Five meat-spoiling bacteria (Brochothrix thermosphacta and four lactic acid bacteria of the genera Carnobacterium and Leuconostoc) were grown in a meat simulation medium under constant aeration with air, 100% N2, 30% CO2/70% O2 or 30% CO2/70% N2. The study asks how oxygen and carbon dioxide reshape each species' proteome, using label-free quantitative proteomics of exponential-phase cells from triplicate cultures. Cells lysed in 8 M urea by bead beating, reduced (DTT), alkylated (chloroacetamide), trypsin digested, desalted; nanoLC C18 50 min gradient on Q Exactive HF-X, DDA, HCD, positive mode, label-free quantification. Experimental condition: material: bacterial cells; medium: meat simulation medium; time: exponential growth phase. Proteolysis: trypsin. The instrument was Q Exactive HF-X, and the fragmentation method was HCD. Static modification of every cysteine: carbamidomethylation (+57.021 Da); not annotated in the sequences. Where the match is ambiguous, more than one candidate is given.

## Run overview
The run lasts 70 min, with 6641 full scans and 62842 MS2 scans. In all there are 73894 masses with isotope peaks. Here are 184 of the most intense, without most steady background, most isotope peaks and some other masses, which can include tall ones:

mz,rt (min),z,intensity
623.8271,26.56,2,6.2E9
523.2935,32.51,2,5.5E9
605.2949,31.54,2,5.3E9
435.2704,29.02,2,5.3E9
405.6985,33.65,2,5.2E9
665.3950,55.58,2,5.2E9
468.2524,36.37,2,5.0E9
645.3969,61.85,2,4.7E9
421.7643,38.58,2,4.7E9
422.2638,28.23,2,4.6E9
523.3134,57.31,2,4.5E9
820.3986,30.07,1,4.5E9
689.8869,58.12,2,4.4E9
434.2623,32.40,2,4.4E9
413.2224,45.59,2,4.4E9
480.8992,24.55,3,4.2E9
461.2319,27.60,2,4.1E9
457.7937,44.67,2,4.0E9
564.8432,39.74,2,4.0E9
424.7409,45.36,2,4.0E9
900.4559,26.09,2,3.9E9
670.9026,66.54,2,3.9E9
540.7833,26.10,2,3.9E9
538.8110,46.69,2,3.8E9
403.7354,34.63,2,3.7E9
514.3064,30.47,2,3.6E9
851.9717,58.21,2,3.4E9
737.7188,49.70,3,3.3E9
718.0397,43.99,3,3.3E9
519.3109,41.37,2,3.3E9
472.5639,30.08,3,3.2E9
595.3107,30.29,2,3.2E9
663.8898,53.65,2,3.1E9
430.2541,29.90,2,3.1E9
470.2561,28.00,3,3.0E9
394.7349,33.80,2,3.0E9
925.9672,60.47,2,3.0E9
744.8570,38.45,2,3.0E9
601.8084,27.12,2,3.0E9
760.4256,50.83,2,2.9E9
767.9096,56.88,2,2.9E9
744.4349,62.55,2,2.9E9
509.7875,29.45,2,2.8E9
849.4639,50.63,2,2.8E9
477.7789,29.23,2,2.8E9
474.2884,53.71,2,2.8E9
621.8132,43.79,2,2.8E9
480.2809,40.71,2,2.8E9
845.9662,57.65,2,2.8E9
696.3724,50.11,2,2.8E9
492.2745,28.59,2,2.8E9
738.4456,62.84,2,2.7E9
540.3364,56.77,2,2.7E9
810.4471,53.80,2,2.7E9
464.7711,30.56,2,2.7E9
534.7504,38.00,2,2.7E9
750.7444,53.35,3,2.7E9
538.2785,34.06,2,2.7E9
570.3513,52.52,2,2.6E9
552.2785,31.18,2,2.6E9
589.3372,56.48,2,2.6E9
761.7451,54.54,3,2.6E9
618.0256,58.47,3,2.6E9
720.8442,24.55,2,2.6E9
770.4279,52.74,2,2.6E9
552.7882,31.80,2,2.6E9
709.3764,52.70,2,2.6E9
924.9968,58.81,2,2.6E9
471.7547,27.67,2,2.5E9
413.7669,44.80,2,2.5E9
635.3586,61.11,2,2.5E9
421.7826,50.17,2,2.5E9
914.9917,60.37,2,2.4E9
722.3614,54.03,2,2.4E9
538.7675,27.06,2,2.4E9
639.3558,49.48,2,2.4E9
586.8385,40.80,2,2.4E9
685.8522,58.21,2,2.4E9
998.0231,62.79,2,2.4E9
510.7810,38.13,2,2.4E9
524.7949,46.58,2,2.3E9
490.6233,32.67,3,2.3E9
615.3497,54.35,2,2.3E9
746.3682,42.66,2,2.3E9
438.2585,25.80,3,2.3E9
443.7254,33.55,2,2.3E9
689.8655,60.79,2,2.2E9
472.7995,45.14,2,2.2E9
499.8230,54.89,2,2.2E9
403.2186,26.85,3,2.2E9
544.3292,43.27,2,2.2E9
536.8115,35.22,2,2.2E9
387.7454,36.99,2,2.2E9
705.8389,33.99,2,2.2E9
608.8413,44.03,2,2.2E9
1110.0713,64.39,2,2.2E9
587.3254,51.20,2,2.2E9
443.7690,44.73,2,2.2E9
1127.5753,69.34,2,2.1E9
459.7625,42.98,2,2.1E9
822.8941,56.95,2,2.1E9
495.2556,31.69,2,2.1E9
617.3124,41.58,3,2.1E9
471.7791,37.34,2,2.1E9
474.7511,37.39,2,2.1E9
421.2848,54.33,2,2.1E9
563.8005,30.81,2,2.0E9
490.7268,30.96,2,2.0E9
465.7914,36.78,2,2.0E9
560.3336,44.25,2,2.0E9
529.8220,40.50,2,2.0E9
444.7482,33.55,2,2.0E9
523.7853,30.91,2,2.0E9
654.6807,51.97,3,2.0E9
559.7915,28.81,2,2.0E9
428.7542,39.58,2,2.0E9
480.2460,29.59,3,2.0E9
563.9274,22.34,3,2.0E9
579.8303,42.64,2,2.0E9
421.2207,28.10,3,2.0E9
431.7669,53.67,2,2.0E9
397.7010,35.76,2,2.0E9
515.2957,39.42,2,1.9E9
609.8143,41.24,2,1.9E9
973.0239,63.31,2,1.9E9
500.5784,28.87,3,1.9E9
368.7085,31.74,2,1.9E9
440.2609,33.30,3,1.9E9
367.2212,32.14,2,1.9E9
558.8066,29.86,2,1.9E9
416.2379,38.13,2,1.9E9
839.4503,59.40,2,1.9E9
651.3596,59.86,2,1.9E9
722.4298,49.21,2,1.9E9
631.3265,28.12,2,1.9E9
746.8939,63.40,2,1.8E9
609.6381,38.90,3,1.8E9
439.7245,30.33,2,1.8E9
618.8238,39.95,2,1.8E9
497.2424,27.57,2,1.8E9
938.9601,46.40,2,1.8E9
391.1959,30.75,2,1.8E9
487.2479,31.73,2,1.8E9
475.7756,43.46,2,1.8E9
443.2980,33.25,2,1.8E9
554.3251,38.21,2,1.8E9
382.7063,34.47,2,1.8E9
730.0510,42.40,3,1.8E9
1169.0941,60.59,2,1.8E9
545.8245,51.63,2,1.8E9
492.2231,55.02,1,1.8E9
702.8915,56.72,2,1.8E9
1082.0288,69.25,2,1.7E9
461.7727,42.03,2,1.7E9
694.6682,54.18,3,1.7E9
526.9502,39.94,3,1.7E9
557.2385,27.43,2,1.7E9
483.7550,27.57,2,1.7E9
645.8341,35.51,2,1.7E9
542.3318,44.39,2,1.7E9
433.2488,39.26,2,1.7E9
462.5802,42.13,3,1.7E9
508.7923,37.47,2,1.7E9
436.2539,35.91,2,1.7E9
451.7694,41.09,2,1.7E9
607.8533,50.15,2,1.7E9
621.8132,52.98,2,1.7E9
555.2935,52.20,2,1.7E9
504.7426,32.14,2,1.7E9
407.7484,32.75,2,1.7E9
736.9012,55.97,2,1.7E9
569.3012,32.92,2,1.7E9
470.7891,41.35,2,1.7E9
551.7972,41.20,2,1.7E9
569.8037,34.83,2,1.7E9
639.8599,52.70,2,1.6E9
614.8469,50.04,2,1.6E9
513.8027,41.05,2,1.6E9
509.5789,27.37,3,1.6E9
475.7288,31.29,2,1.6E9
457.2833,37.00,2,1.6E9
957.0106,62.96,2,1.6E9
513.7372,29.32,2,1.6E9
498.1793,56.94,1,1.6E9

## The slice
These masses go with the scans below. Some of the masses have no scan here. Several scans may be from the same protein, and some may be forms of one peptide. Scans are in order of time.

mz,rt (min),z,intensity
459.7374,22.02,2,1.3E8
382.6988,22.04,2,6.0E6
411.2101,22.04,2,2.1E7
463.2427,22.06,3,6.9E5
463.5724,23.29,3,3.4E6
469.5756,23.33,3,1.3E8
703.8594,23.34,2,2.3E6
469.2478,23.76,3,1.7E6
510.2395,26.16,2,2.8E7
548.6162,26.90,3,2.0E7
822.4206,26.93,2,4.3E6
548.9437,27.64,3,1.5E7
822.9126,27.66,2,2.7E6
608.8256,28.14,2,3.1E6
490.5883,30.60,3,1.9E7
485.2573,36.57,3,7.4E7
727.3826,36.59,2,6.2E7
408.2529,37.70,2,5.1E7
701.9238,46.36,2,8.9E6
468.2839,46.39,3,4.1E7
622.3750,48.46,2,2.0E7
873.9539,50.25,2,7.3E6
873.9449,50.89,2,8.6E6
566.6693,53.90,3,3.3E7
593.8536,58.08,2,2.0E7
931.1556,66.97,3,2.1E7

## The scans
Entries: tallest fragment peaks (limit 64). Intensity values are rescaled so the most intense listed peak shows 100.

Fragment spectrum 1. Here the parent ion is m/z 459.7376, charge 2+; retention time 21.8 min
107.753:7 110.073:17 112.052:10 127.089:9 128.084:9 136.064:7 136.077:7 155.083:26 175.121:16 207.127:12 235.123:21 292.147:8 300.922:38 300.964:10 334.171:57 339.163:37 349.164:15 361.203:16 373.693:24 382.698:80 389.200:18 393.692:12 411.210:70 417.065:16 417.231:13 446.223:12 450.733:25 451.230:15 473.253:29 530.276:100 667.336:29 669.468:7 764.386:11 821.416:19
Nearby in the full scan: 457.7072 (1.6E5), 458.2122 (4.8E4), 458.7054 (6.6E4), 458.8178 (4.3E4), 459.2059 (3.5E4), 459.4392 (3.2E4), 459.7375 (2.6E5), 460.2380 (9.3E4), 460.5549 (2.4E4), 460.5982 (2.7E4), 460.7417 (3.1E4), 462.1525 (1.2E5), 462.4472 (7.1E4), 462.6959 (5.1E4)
Marked peaks:
y1	175.121
y4	473.253
y5	530.276
y6	667.336
y6²⁺	334.171
y7	764.386
y7²⁺	382.698
y8	821.416
y8²⁺	411.210
b2	155.083
b4	389.200
b5	446.223
y7-H2O²⁺	373.693
a2	127.089
a4	361.203
prec-H2O²⁺	450.733
internal PH-CO	207.127
internal PH	235.123
internal GPH	292.147
internal GPHG	349.164
immonium H	110.073
Proposed peptides:
  PGPHGPNSR, probability 0.99
From: Small ribosomal subunit protein uS4 (rpsD, A0AAW9JZZ5)

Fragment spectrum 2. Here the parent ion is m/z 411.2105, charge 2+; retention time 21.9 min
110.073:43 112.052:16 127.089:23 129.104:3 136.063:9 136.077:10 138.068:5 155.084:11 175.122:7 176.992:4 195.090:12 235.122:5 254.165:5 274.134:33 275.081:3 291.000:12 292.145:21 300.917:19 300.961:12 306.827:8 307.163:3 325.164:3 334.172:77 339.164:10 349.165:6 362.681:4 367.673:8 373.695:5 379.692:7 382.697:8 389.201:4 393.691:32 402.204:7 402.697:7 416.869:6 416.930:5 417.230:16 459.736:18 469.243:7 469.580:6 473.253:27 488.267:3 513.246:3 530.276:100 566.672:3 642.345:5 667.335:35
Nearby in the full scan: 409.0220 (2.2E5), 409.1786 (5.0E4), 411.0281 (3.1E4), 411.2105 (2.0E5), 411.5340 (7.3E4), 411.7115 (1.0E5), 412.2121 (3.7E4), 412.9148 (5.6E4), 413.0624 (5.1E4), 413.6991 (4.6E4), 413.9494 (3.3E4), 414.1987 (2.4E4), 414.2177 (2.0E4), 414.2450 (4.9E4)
Against scan 1, the neutral mass is about 97.05 Da lighter. The two peak together, so the shorter may have broken off the longer in the ion source. Shared peaks include scan 1's y1, y4, y5, y6, y6²⁺ and y7²⁺. Shifted by that mass: that scan's b4 to 292.145 (b3 here), b5 to 349.165 (b4 here).
Marked peaks:
y1	175.122
y4	473.253
y5	530.276
y6	667.335
y6²⁺	334.172
y7²⁺	382.697
b2	155.084
b3	292.145
b4	349.165
y5-NH3	513.246
y6-H2O²⁺	325.164
y7-H2O²⁺	373.695
b3-H2O	274.134
a2	127.089
prec-H2O²⁺	402.204
prec-NH3²⁺	402.697
internal HG	195.090
internal PH	235.122
internal PHGP	389.201
immonium H	110.073
Proposed peptides:
  GPHGPNSR, probability 0.99
From: Small ribosomal subunit protein uS4 (rpsD, A0AAW9JZZ5)

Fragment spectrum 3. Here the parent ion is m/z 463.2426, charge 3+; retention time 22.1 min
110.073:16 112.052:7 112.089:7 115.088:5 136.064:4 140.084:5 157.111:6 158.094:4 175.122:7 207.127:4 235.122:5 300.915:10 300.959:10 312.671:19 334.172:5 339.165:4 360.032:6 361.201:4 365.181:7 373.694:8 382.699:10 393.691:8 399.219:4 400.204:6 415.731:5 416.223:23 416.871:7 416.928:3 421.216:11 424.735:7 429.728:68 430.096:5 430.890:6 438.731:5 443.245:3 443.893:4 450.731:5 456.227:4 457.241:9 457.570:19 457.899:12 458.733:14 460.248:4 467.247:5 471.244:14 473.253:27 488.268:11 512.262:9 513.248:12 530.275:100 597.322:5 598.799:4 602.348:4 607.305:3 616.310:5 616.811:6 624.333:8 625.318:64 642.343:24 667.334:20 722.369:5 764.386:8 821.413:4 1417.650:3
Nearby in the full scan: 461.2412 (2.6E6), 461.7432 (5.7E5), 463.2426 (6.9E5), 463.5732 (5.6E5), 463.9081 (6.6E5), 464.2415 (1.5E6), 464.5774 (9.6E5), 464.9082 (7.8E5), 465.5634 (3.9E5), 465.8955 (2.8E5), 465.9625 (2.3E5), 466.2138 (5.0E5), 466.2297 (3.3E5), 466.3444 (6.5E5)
Marked peaks: -
Proposed peptides: unknown

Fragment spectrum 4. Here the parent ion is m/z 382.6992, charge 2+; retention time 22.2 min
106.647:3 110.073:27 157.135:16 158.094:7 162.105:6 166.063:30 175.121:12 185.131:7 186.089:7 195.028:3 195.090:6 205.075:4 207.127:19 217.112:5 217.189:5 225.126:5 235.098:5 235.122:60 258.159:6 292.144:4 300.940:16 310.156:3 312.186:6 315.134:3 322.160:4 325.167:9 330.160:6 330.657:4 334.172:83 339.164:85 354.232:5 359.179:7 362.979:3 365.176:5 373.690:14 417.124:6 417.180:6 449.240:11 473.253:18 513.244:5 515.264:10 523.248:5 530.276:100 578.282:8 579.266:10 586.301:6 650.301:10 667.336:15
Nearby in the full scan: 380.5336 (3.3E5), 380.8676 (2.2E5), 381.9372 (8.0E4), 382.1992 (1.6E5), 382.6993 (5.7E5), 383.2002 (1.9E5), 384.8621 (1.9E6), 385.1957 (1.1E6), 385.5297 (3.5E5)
Relative to scan 2, this peptide measures about 57.02 Da lighter. The two peak together, so the shorter may have broken off the longer in the ion source. Recurring here: scan 2's y1, y4, y5, y6 and y6²⁺. Shifted by that mass: that scan's b3 to 235.122 (b2 here), b4 to 292.144 (b3 here).
Marked peaks:
y1	175.121
y4	473.253
y5	530.276
y6	667.336
y6²⁺	334.172
b2	235.122
b3	292.144
y1-NH3	158.094
y5-NH3	513.244
y6-H2O²⁺	325.167
b2-H2O	217.112
a2	207.127
prec-H2O²⁺	373.690
internal HG	195.090
immonium H	110.073
Proposed peptides:
  PHGPNSR, probability 0.90
From: Small ribosomal subunit protein uS4 (rpsD, A0AAW9JZZ5)

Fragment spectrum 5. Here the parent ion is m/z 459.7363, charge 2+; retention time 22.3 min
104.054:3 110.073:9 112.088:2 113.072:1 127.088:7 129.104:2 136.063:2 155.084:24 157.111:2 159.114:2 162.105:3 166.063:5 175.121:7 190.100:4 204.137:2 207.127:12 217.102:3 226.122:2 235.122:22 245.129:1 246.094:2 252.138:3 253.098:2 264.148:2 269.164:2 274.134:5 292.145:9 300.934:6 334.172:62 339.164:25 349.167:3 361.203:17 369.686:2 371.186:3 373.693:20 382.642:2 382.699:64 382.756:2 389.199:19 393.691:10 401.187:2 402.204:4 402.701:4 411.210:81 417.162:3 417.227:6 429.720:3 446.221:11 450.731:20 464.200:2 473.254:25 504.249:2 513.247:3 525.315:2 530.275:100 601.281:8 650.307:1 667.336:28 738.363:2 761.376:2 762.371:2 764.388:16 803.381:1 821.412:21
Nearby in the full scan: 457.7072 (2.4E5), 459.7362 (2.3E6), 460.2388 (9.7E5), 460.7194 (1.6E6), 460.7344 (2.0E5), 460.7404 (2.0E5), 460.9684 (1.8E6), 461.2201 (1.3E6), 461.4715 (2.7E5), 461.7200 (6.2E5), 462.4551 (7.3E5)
Same precursor as scan 1 and at about the same time. The peaks in common include that scan's y4, y5, y6, y6²⁺, y7, y7²⁺, y8 and y8²⁺.
Marked peaks:
y1	175.121
y4	473.254
y5	530.275
y6	667.336
y6²⁺	334.172
y7	764.388
y7²⁺	382.699
y8	821.412
y8²⁺	411.210
b2	155.084
b3	252.138
b4	389.199
b5	446.221
y1-H2O	157.111
y2-NH3	245.129
y5-NH3	513.247
y6-NH3	650.307
y7-H2O²⁺	373.693
y8-H2O²⁺	402.204
y8-NH3²⁺	402.701
b4-H2O	371.186
a2	127.088
a4	361.203
prec-H2O²⁺	450.731
internal PH-CO	207.127
internal PH	235.122
internal GPH	292.145
internal GPHG	349.167
immonium H	110.073
immonium R-NH3	112.088
Proposed peptides:
  PGPHGPNSR, probability 0.99
From: Small ribosomal subunit protein uS4 (rpsD, A0AAW9JZZ5)

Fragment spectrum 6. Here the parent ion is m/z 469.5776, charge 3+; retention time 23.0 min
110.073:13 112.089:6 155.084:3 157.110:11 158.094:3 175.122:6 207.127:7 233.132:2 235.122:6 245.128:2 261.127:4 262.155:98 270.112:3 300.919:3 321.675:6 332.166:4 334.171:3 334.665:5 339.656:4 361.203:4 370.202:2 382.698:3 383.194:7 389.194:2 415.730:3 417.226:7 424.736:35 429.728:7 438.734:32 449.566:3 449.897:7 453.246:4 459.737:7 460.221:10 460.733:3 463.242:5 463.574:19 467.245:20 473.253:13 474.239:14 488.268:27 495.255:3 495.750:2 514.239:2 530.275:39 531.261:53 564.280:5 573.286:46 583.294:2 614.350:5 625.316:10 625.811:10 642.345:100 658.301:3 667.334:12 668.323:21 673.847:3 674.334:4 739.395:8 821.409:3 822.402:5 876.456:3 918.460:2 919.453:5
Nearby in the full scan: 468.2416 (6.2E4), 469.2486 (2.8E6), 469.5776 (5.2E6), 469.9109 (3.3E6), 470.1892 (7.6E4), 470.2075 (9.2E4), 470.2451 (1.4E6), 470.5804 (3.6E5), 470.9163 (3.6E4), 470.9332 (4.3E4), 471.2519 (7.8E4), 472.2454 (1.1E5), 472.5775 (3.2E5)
Marked peaks:
y1	175.122
y2	262.155
y4	474.239
y5	531.261
y6	668.323
y6²⁺	334.665
y7²⁺	383.194
y8	822.402
y9	919.453
y9²⁺	460.221
y10²⁺	495.750
y12²⁺	625.811
b3	417.226
b4	488.268
b6	642.345
b6²⁺	321.675
b7	739.395
b7²⁺	370.202
b8	876.456
b8²⁺	438.734
b9²⁺	467.245
b11²⁺	573.286
y1-H2O	157.110
y1-NH3	158.094
y2-NH3	245.128
y5-NH3	514.239
b6-NH3	625.316
b7-H2O²⁺	361.203
b8-H2O²⁺	429.728
b11-H2O²⁺	564.280
a6	614.350
prec-H2O³⁺	463.574
internal PG	155.084
internal PH-CO	207.127
internal PY-CO	233.132
internal PH	235.122
internal PY	261.127
internal GPN(deam)	270.112
internal PYA	332.166
internal PYAPGP	583.294
immonium H	110.073
immonium R-NH3	112.089
Proposed peptides:
  RPYAPGPHGPN(deam)SR, probability 0.99
From: Small ribosomal subunit protein uS4 (rpsD, A0AAW9JZZ5)

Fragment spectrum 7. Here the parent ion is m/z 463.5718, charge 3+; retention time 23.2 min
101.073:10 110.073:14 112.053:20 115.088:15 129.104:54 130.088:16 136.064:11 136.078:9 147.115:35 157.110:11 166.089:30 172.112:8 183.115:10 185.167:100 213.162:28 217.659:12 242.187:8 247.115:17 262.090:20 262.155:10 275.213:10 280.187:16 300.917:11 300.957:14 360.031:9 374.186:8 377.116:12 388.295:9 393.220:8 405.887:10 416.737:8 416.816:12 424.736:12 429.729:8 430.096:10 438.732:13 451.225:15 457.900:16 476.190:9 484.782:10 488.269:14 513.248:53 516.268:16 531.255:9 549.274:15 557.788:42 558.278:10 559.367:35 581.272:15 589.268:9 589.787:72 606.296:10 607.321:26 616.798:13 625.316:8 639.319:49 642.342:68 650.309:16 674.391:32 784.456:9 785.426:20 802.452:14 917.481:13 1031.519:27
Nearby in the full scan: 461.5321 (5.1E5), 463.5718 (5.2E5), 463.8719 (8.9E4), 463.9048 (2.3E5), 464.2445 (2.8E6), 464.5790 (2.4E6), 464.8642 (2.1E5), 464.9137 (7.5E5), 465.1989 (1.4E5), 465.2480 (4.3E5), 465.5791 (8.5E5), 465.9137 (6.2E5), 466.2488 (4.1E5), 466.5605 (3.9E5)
Relative to scan 6, the neutral mass is about 18.02 Da lighter. The peaks in common include that scan's b4, b6, b8²⁺ and y2. Moved by the same mass, divided by the ion's charge: scan 6's y5 to 513.248, y6 to 650.309, y7²⁺ to 374.186, y9²⁺ to 451.225, y12²⁺ to 616.798.
Marked peaks:
y2	262.155
y5	513.248
y6	650.309
y7²⁺	374.186
y9²⁺	451.225
y12²⁺	616.798
b4	488.269
b6	642.342
b8²⁺	438.732
y1-H2O	157.110
b6-NH3	625.316
b8-H2O²⁺	429.729
prec-NH3³⁺	457.900
immonium H	110.073
immonium Y	136.078
Proposed peptides:
  RPYAPGPHGPN(-nh3)SR, probability 0.70
From: Small ribosomal subunit protein uS4 (rpsD, A0AAW9JZZ5), if the peptide is right

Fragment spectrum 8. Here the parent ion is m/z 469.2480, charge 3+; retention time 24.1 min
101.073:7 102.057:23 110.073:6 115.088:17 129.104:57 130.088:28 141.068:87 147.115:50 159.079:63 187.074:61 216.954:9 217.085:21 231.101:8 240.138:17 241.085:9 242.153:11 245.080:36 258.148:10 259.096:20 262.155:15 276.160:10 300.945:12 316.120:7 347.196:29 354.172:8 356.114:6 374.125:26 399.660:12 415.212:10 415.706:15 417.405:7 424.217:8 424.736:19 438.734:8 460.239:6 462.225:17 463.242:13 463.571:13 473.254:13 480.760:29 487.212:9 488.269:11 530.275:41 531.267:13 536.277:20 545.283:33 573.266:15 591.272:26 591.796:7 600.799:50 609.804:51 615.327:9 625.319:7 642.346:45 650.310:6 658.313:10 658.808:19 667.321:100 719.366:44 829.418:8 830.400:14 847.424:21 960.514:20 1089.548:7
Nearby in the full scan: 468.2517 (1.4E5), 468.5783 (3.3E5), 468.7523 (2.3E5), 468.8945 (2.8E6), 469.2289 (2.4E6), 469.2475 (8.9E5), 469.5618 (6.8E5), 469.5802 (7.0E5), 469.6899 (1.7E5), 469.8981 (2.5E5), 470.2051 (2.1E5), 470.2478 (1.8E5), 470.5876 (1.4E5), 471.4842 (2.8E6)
Relative to scan 6, this peptide measures about 0.99 Da lighter. The peaks in common include that scan's b4, b6, b8²⁺ and y2. Moved by the same mass, divided by the ion's charge: that scan's y4 to 473.254, y5 to 530.275, y12²⁺ to 625.319.
Marked peaks:
y2	262.155
y4	473.254
y5	530.275
y12²⁺	625.319
b4	488.269
b6	642.346
b8²⁺	438.734
y6-NH3	650.310
prec-H2O³⁺	463.242
prec-NH3³⁺	463.571
immonium H	110.073
Proposed peptides:
  RPYAPGPHGPNSR, probability 0.99
From: Small ribosomal subunit protein uS4 (rpsD, A0AAW9JZZ5)

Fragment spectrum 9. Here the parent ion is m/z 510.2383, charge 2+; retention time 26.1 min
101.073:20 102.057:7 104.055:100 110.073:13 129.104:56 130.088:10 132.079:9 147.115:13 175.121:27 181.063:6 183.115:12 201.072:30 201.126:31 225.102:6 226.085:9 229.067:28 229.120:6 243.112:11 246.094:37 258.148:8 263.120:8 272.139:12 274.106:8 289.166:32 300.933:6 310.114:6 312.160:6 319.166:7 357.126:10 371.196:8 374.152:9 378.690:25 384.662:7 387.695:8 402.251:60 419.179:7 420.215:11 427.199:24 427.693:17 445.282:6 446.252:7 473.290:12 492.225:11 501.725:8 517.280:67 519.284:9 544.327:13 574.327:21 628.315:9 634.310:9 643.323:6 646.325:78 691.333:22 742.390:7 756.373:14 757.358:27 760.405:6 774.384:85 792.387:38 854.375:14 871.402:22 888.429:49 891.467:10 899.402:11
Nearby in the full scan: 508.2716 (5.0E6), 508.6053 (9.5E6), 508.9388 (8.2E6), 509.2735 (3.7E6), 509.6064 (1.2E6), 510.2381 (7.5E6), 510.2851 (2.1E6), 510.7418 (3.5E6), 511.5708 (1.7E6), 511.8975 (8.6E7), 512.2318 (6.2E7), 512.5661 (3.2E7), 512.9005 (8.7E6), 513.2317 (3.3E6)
Marked peaks:
y1	175.121
y2	289.166
y3	402.251
y4	517.280
y5	646.325
y6	774.384
y6²⁺	387.695
y7	888.429
b2	246.094
b3	374.152
y2-NH3	272.139
y5-H2O	628.315
y6-H2O	756.373
y6-NH3	757.358
y6-H2O²⁺	378.690
y7-NH3	871.402
b2-NH3	229.067
b3-NH3	357.126
prec-NH3²⁺	501.725
internal DL-CO	201.126
internal DL	229.120
internal NQ	243.112
immonium Q	101.073
immonium E	102.057
immonium M	104.055
Proposed peptides:
  MNQEDLNR, probability 0.99
From: Phosphate propanoyltransferase (eutD, A0AAW9JYQ1)

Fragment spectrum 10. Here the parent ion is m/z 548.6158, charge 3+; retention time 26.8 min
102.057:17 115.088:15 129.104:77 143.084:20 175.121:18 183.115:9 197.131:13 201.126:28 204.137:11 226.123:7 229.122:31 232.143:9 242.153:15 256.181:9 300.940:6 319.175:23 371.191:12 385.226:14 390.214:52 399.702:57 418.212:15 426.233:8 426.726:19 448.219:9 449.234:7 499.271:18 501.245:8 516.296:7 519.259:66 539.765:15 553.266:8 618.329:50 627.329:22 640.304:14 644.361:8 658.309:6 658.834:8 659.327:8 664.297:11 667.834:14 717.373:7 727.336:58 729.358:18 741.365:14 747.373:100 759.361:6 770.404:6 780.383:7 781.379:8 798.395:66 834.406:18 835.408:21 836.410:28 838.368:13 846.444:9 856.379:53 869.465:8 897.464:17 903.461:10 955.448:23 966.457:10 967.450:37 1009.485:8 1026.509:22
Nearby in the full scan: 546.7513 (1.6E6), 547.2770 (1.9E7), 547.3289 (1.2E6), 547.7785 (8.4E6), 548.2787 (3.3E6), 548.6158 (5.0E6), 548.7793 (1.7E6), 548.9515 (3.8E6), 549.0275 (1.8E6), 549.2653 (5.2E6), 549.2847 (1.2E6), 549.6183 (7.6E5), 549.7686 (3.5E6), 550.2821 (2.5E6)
Marked peaks:
y1	175.121
y2	232.143
y3	319.175
y4	390.214
y5	519.259
y6	618.329
y7	747.373
y8	846.444
y9	903.461
b2	256.181
b3	385.226
b4	499.271
b5	627.329
b6	741.365
b6²⁺	371.191
b7	798.395
b7²⁺	399.702
b8	897.464
b8²⁺	449.234
b9	1026.509
y5-H2O	501.245
y7-H2O	729.358
b7-H2O	780.383
b9-NH3	1009.485
a7	770.404
a8	869.465
internal VE-CO	201.126
internal VE	229.122
immonium E	102.057
Proposed peptides:
  RVENQNGVEVEASGR, probability 0.99
From: Phosphate propanoyltransferase (eutD, A0AAW9JYQ1)
Likely co-fragmented peptide: AAVESSYADGK (2+), giving b2 143.084, y2 204.137, b3 242.153, y5 553.266, y6 640.304, y7 727.336, y8 856.379, y9 955.448

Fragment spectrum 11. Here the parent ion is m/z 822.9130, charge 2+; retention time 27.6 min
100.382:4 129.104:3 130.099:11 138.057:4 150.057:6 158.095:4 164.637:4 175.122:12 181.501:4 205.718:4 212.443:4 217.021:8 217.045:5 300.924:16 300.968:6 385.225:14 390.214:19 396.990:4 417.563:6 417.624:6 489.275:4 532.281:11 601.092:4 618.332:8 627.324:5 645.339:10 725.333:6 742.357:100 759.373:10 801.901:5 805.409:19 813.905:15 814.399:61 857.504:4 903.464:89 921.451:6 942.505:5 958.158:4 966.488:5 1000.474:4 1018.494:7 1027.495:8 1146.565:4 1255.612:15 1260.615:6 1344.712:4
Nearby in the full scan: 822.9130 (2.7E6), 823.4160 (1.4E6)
Compared with scan 10, this peptide measures about 0.99 Da heavier. Shared peaks include that scan's b3, b5, y1, y4, y6 and y9. Shifted by that mass: scan 10's b6 to 742.357, b9 to 1027.495.
Marked peaks:
y1	175.122
y4	390.214
y6	618.332
y9	903.464
y10	1018.494
y11	1146.565
b3	385.225
b5	627.324
b6	742.357
b9	1027.495
b11	1255.612
y1-NH3	158.095
y10-H2O	1000.474
b6-NH3	725.333
prec-H2O²⁺	813.905
prec-NH3²⁺	814.399
Proposed peptides:
  RVENQN(deam)GVEVEASGR, probability 0.90
From: Phosphate propanoyltransferase (eutD, A0AAW9JYQ1)

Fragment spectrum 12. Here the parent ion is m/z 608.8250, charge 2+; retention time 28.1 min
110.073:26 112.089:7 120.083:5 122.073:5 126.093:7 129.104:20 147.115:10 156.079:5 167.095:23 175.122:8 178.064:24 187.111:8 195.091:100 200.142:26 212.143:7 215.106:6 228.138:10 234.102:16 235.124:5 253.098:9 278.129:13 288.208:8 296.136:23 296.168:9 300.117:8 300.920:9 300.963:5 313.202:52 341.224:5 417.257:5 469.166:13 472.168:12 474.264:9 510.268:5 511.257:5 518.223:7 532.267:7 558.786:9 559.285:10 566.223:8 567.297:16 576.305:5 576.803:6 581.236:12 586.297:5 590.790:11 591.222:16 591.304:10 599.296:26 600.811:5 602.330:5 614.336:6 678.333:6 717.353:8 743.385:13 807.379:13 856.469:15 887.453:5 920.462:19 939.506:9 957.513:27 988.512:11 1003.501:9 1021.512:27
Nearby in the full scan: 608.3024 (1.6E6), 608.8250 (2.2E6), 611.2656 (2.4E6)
Marked peaks: -
Proposed peptides: none found

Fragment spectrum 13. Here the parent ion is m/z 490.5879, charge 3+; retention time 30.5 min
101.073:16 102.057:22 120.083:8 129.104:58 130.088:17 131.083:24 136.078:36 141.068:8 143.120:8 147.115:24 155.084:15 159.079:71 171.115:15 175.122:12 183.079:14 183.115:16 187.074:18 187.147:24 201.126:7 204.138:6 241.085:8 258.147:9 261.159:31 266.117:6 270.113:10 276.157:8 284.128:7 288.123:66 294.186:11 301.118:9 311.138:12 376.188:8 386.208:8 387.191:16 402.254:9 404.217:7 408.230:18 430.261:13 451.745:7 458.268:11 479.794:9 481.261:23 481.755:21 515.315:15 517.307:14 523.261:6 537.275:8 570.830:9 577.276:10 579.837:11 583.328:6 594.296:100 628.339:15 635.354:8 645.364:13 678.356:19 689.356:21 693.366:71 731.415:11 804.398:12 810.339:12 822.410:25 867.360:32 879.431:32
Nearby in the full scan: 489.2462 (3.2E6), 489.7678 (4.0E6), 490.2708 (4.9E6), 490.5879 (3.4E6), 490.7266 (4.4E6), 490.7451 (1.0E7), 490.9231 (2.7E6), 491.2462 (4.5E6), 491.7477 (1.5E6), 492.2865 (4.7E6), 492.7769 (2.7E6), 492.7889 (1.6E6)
Marked peaks:
y1	147.115
y2	276.157
y3	404.217
y4	517.307
y5	645.364
b4	458.268
b6	678.356
y1-H2O	129.104
y1-NH3	130.088
y2-H2O	258.147
y3-H2O	386.208
y3-NH3	387.191
y5-NH3	628.339
immonium Q	101.073
immonium E	102.057
immonium Y	136.078
Proposed peptides:
  KISEYGM(ox)QLQEK, probability 0.99
From: Small ribosomal subunit protein uS4 (rpsD, A0AAW9JZZ5)
Likely co-fragmented peptide: TGEVGENFK (2+), giving b2 159.079, b3 288.123, y2 294.186, y3 408.230, y4 537.275, y5 594.296, y6 693.366, y7 822.410, y8 879.431

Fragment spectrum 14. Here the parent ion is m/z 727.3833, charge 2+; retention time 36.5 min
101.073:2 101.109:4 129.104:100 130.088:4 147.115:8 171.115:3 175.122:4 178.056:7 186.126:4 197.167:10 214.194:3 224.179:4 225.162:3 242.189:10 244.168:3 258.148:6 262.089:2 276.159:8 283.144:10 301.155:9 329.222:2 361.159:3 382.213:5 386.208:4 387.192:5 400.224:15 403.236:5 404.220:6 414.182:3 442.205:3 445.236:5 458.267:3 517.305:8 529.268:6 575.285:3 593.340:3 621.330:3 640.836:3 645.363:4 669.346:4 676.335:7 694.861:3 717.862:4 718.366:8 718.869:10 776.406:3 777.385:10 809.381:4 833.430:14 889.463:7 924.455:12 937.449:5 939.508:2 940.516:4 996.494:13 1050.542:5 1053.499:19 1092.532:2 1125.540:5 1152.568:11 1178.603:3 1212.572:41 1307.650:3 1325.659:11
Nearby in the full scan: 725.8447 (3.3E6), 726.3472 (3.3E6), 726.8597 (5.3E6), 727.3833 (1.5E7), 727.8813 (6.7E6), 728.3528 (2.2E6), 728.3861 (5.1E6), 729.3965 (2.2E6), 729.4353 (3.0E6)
Relative to scan 13, the neutral mass is about 15.99 Da lighter. Shared peaks include that scan's b4, y1, y2, y3, y4 and y5.
Marked peaks:
y1	147.115
y2	276.159
y3	404.220
y4	517.305
y5	645.363
y6	776.406
y7	833.430
y8	996.494
y9	1125.540
y10	1212.572
y11	1325.659
b2	242.189
b3	329.222
b4	458.267
b5	621.330
b8	937.449
b9	1050.542
b10	1178.603
b11	1307.650
y1-H2O	129.104
y1-NH3	130.088
y2-H2O	258.148
y3-H2O	386.208
y3-NH3	387.192
b2-H2O	224.179
b2-NH3	225.162
a1	101.109
a2	214.194
a5	593.340
prec-NH3²⁺	718.869
immonium Q	101.073
Proposed peptides:
  KISEYGMQLQEK, probability 0.99
From: Small ribosomal subunit protein uS4 (rpsD, A0AAW9JZZ5)
Likely co-fragmented peptide: DGKVEFTTGDVER (2+), giving y1 175.122, b3 301.155, b4 400.224, y3 403.236, b5 529.268, y5 575.285, b6 676.335, b7 777.385, y8 924.455, y9 1053.499, y10 1152.568

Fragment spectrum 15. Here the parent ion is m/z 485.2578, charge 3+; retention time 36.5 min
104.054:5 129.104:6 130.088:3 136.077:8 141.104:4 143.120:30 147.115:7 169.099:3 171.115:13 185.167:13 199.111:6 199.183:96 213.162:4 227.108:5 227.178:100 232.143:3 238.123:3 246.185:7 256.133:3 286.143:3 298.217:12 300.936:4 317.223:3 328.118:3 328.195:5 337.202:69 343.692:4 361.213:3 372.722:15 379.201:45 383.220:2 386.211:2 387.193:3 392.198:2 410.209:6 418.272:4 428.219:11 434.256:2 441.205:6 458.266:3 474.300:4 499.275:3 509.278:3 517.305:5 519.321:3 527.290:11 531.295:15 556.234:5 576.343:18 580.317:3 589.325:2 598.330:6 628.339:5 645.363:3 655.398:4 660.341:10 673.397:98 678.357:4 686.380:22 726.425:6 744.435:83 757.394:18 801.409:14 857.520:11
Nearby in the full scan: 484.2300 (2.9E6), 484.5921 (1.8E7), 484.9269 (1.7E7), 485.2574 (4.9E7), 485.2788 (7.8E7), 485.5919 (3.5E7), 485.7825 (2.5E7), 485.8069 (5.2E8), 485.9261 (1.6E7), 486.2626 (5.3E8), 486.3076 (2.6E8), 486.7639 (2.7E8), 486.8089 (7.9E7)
The same neutral mass as scan 14, in a different charge state and at about the same time. The peaks in common include scan 14's b4, y1, y4 and y5.
Marked peaks:
y1	147.115
y4	517.305
y5	645.363
b4	458.266
b6	678.357
y1-H2O	129.104
y1-NH3	130.088
y3-H2O	386.211
y3-NH3	387.193
y5-NH3	628.339
b6-H2O	660.341
immonium M	104.054
immonium Y	136.077
Proposed peptides:
  KISEYGMQLQEK, probability 0.90
From: Small ribosomal subunit protein uS4 (rpsD, A0AAW9JZZ5)
Likely co-fragmented peptide: LLAPGTTAVK (2+), giving b2 227.178, y2 246.185, b3 298.217, y3 317.223, y4 418.272, y5 519.321, y6 576.343, y7 673.397, y8 744.435, y9 857.520

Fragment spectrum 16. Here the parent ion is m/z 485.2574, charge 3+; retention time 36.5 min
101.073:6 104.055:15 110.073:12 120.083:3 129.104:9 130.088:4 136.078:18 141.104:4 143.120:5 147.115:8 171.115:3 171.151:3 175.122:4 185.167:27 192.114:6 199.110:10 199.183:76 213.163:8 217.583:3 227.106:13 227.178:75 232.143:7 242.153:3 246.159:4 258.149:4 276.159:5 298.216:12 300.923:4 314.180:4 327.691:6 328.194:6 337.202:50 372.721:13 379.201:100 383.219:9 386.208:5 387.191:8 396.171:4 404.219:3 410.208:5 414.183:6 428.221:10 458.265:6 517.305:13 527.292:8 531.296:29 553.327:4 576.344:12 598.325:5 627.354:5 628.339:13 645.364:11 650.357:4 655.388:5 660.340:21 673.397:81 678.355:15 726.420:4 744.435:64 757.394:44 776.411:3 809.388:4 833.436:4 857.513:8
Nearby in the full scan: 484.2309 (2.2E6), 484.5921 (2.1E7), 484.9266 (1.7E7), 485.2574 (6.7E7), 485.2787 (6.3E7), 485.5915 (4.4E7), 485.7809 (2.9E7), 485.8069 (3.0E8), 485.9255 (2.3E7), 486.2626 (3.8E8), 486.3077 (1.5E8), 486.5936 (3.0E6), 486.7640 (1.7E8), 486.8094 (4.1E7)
The same precursor as scan 15 and at about the same time. The peaks in common include scan 15's b4, b6, y1, y4 and y5.
Marked peaks:
y1	147.115
y2	276.159
y3	404.219
y4	517.305
y5	645.364
y6	776.411
y7	833.436
b4	458.265
b6	678.355
y1-H2O	129.104
y1-NH3	130.088
y2-H2O	258.149
y3-H2O	386.208
y3-NH3	387.191
y5-H2O	627.354
y5-NH3	628.339
y5-H2O²⁺	314.180
b6-H2O	660.340
a6	650.357
immonium Q	101.073
immonium M	104.055
immonium Y	136.078
Proposed peptides:
  KISEYGMQLQEK, probability 0.99
From: Small ribosomal subunit protein uS4 (rpsD, A0AAW9JZZ5)
Likely co-fragmented peptide: LLAPGTTAVK (2+), giving b2 227.178, b3 298.216, y6 576.344, y7 673.397, y8 744.435

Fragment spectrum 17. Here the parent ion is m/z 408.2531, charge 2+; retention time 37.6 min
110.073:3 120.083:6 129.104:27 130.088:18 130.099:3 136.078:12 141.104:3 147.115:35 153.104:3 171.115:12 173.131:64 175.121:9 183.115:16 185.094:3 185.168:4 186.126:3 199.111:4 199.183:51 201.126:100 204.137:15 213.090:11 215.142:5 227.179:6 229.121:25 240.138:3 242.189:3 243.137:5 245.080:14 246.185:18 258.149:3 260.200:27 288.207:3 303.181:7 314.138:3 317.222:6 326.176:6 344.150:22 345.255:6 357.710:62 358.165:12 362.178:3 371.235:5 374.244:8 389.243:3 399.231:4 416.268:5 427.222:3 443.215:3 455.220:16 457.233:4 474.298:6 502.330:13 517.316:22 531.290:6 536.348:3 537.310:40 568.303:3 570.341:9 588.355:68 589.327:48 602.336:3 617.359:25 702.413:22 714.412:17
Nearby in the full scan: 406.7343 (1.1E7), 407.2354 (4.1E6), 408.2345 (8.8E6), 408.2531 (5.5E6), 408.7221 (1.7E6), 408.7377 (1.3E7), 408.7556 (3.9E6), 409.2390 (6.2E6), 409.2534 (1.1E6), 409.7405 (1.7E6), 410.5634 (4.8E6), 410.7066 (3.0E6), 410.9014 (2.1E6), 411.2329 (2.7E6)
Marked peaks:
y1	147.115
y2	246.185
y3	345.255
y4	474.298
y5	589.327
y6	702.413
b2	227.179
y1-H2O	129.104
y1-NH3	130.088
a2	199.183
internal DEV	344.150
internal IDE	358.165
internal IDEV	457.233
Proposed peptides:
  LIDEVVK, probability 0.98
From: Phosphate propanoyltransferase (eutD, A0AAW9JYQ1)
Likely co-fragmented peptide: TPDIEIK (2+), giving b2 199.111, y2 260.200, b3 314.138, y3 389.243, b4 427.222, y4 502.330, y5 617.359, y6 714.412

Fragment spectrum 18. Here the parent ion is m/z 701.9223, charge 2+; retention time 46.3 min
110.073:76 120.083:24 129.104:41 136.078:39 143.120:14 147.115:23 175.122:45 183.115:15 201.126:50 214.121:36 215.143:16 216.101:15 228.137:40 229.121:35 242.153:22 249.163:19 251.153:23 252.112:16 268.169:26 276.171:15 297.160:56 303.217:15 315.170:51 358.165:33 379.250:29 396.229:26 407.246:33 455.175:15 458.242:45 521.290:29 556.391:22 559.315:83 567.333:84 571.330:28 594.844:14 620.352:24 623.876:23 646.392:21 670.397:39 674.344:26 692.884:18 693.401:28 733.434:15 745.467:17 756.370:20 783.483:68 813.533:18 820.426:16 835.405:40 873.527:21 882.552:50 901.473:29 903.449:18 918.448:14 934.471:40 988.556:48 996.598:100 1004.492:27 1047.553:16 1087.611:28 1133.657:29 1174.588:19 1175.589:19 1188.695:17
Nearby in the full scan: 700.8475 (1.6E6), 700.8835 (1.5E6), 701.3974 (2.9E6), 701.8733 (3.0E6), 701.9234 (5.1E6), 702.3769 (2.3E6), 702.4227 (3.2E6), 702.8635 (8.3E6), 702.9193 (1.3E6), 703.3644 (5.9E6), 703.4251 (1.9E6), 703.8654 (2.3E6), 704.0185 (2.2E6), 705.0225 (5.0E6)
Marked peaks:
y1	175.122
y4	458.242
y5	571.330
y6	670.397
y7	783.483
y8	882.552
y9	996.598
y10	1133.657
y10²⁺	567.333
y11²⁺	623.876
b4	407.246
b5	521.290
a2	129.104
a4	379.250
prec-NH3²⁺	693.401
internal LGP	268.169
immonium H	110.073
Proposed peptides:
  GVLHNVIVLGPER, probability 0.99
From: Phosphate propanoyltransferase (eutD, A0AAW9JYQ1)
Likely co-fragmented peptide: DLEINSITQDTR (2+), giving b2 229.121, y2 276.171, b3 358.165, y7 820.426, y8 934.471, y9 1047.553

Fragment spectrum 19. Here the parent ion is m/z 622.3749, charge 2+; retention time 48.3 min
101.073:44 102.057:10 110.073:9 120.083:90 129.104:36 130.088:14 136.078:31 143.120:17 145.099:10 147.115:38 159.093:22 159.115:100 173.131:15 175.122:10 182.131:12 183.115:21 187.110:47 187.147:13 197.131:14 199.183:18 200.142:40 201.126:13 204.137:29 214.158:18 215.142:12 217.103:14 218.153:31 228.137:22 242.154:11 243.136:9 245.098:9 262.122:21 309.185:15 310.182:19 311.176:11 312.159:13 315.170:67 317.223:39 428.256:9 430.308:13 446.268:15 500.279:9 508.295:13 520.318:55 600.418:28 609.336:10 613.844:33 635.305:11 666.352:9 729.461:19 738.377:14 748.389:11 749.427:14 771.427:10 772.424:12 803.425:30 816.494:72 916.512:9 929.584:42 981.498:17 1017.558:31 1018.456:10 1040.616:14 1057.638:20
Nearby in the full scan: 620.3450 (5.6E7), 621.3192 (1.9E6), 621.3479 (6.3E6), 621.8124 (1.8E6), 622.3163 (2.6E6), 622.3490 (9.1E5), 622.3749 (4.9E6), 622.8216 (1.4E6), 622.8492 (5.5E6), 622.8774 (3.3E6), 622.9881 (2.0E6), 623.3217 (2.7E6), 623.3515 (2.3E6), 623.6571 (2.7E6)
Marked peaks:
y1	147.115
y2	218.153
y3	317.223
y4	430.308
y6	600.418
y7	729.461
y8	816.494
y9	929.584
y10	1057.638
b2	187.110
b3	315.170
b4	428.256
y1-H2O	129.104
y1-NH3	130.088
y2-H2O	200.142
y2-NH3	201.126
y10-NH3	1040.616
y10-H2O²⁺	520.318
a2	159.115
internal QL-CO	214.158
internal QL	242.154
immonium Q	101.073
immonium E	102.057
Proposed peptides:
  SVQLSEGLIVAK, probability 0.99
From: Phosphate propanoyltransferase (eutD, A0AAW9JYQ1)
Likely co-fragmented peptide: QVTIDEIEIGK (2+), giving y2 204.137, b2 228.137, y4 446.268, y7 803.425, y8 916.512, y9 1017.558

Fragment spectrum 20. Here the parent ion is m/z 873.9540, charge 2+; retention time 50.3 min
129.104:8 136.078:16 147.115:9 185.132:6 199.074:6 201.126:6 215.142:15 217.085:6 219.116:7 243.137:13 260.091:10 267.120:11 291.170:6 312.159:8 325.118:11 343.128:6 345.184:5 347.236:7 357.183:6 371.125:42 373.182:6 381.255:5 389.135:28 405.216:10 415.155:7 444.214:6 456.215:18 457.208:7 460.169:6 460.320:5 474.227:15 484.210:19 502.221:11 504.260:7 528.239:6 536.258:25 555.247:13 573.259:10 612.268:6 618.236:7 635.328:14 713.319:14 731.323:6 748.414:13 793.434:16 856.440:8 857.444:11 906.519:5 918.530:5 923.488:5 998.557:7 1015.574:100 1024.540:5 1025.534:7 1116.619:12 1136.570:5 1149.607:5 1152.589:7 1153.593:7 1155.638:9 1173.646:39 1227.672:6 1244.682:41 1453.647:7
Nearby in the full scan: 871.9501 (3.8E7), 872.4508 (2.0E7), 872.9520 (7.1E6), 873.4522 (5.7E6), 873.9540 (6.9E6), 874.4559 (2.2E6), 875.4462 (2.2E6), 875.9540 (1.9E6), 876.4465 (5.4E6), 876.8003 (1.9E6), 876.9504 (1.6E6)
Marked peaks:
y1	147.115
y3	291.170
y4	405.216
y5	536.258
y6	635.328
y7	748.414
y10	1015.574
y11	1116.619
y12	1173.646
y13	1244.682
b2	217.085
b4	389.135
b5	502.221
b6	573.259
y1-H2O	129.104
y10-NH3	998.557
y12-H2O	1155.638
b2-H2O	199.074
b4-H2O	371.125
b5-H2O	484.210
b6-H2O	555.247
b7-H2O	612.268
b8-H2O	713.319
a5	474.227
internal IA	185.132
internal SGD	260.091
internal GDIA	357.183
internal PGIL	381.255
Proposed peptides:
  ESGDIAGTPGILVMNGSK via the M+1 peak, probability 0.99
From: Phosphate propanoyltransferase (eutD, A0AAW9JYQ1)

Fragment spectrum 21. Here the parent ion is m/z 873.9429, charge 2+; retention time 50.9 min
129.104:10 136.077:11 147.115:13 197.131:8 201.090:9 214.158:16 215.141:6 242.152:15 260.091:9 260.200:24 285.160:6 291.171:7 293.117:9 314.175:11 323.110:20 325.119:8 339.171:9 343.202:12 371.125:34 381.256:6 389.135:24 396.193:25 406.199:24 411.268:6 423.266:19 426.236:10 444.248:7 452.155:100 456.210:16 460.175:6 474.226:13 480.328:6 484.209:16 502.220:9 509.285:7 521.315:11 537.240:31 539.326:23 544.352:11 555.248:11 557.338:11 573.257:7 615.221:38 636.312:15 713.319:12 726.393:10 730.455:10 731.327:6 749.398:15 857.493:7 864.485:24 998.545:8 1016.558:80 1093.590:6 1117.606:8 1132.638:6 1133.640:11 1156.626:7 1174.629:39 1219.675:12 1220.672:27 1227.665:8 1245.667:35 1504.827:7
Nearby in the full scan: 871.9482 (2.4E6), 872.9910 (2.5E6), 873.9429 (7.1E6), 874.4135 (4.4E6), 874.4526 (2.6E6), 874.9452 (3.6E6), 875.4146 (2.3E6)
Marked peaks:
y1	147.115
y3	291.171
y4	406.199
y5	537.240
y6	636.312
y7	749.398
y10	1016.558
y11	1117.606
y12	1174.629
y13	1245.667
b4	389.135
b5	502.220
b6	573.257
b8	731.327
y1-H2O	129.104
y10-H2O	998.545
y12-H2O	1156.626
y13-H2O	1227.665
b4-H2O	371.125
b5-H2O	484.209
b6-H2O	555.248
b8-H2O	713.319
a5	474.226
internal IAG	242.152
internal SGD	260.091
internal IAGT	343.202
internal PGIL	381.256
internal PGILV	480.328
Proposed peptides:
  ESGDIAGTPGILVMN(deam)GSK, probability 0.99
From: Phosphate propanoyltransferase (eutD, A0AAW9JYQ1)

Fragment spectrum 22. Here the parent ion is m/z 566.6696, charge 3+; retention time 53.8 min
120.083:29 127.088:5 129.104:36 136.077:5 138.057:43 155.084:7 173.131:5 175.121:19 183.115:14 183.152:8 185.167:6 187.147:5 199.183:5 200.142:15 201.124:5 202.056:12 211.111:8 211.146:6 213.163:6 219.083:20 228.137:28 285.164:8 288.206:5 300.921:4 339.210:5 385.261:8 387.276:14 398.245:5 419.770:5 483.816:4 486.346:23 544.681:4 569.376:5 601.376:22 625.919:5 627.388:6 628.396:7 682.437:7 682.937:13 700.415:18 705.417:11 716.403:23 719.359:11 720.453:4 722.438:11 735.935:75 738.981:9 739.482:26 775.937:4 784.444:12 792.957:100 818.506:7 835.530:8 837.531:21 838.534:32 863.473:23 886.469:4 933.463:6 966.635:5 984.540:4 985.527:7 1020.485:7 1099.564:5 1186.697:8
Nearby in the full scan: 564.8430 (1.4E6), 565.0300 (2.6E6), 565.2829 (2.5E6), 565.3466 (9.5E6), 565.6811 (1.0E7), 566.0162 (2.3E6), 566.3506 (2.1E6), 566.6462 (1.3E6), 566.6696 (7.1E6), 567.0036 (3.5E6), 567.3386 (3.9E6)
Marked peaks:
y1	175.121
y2	288.206
y3	387.276
y4	486.346
y5	601.376
y6	716.403
y7	863.473
y10	1186.697
y12²⁺	700.415
y13²⁺	735.935
y14²⁺	792.957
b2	228.137
b7	722.438
b8	835.530
y14-NH3²⁺	784.444
b2-NH3	211.111
b7-NH3	705.417
b8-NH3	818.506
a2	200.142
internal PL-CO	183.152
internal VI-CO	185.167
internal PL	211.146
internal VI	213.163
immonium F	120.083
Proposed peptides:
  INAGRPLIFDDVVIR, probability 0.99
From: Phosphate propanoyltransferase (eutD, A0AAW9JYQ1)

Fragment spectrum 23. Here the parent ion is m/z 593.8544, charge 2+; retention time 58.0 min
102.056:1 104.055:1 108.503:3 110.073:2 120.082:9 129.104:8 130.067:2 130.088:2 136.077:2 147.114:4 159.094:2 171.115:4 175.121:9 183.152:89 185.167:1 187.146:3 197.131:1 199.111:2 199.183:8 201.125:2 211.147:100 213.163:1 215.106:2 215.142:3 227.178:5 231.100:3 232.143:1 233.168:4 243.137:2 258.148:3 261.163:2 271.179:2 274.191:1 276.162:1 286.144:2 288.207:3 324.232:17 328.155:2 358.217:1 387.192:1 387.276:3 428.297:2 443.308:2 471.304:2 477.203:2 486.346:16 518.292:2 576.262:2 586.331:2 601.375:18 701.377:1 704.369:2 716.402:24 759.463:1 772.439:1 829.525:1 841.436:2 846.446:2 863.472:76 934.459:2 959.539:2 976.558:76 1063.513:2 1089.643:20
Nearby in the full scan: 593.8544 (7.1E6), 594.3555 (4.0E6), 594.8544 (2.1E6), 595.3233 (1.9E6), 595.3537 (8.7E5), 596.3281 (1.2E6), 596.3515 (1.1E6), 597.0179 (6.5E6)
Against scan 22, this peptide measures about 511.29 Da lighter. The peaks in common include scan 22's y1, y2, y3, y4, y5, y6 and y7. Moved by the same mass: scan 22's b7 to 211.147 (b2 here), b8 to 324.232 (b3 here).
Marked peaks:
y1	175.121
y2	288.207
y3	387.276
y4	486.346
y5	601.375
y6	716.402
y7	863.472
y8	976.558
y9	1089.643
b2	211.147
b3	324.232
b4	471.304
b5	586.331
y2-NH3	271.179
y7-NH3	846.446
y8-NH3	959.539
a2	183.152
a4	443.308
internal VI-CO	185.167
internal LI-CO	199.183
internal VI	213.163
internal DV	215.106
internal LI	227.178
internal IF-CO	233.168
internal IF	261.163
internal FDDV	477.203
immonium F	120.082
Proposed peptides:
  PLIFDDVVIR, probability 0.99
From: Phosphate propanoyltransferase (eutD, A0AAW9JYQ1)

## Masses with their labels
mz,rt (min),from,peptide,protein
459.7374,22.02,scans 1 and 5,PGPHGPNSR,rpsD
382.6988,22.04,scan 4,PHGPNSR,rpsD
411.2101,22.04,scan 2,GPHGPNSR,rpsD
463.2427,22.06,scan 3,no label,-
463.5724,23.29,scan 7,RPYAPGPHGPN(-nh3)SR (uncertain),"rpsD, if the peptide is right"
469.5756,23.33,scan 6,RPYAPGPHGPN(deam)SR,rpsD
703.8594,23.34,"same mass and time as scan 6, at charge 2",RPYAPGPHGPN(deam)SR,rpsD
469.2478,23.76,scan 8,RPYAPGPHGPNSR,rpsD
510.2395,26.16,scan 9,MNQEDLNR,eutD
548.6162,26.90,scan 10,RVENQNGVEVEASGR,eutD
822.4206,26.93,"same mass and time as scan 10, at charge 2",RVENQNGVEVEASGR,eutD
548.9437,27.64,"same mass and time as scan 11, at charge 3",RVENQN(deam)GVEVEASGR,eutD
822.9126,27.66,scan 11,RVENQN(deam)GVEVEASGR,eutD
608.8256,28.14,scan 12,no label,-
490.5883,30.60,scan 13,KISEYGM(ox)QLQEK,rpsD
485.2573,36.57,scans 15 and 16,KISEYGMQLQEK,rpsD
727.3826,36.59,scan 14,KISEYGMQLQEK,rpsD
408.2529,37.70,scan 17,LIDEVVK,eutD
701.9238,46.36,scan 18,GVLHNVIVLGPER,eutD
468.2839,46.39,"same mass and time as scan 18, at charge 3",GVLHNVIVLGPER,eutD
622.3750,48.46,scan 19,SVQLSEGLIVAK,eutD
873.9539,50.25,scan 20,ESGDIAGTPGILVMNGSK via the M+1 peak,eutD
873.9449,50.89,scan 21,ESGDIAGTPGILVMN(deam)GSK,eutD
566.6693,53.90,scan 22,INAGRPLIFDDVVIR,eutD
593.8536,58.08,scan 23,PLIFDDVVIR,eutD
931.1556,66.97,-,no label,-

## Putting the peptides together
- Scans 1, 2, 4, 5, 6, 8, 13, 14, 15 and 16: 5 peptides of Small ribosomal subunit protein uS4 (rpsD, A0AAW9JZZ5). These scans cover residues 29-41 and 43-54 of its 201 residues. Scan 7 may belong here too.
- Scans 9, 10, 11, 17, 18, 19, 20, 21, 22 and 23: 8 peptides of Phosphate propanoyltransferase (eutD, A0AAW9JYQ1). These scans cover residues 1-30, 74-86, 109-138 and 163-177 of its 213 residues.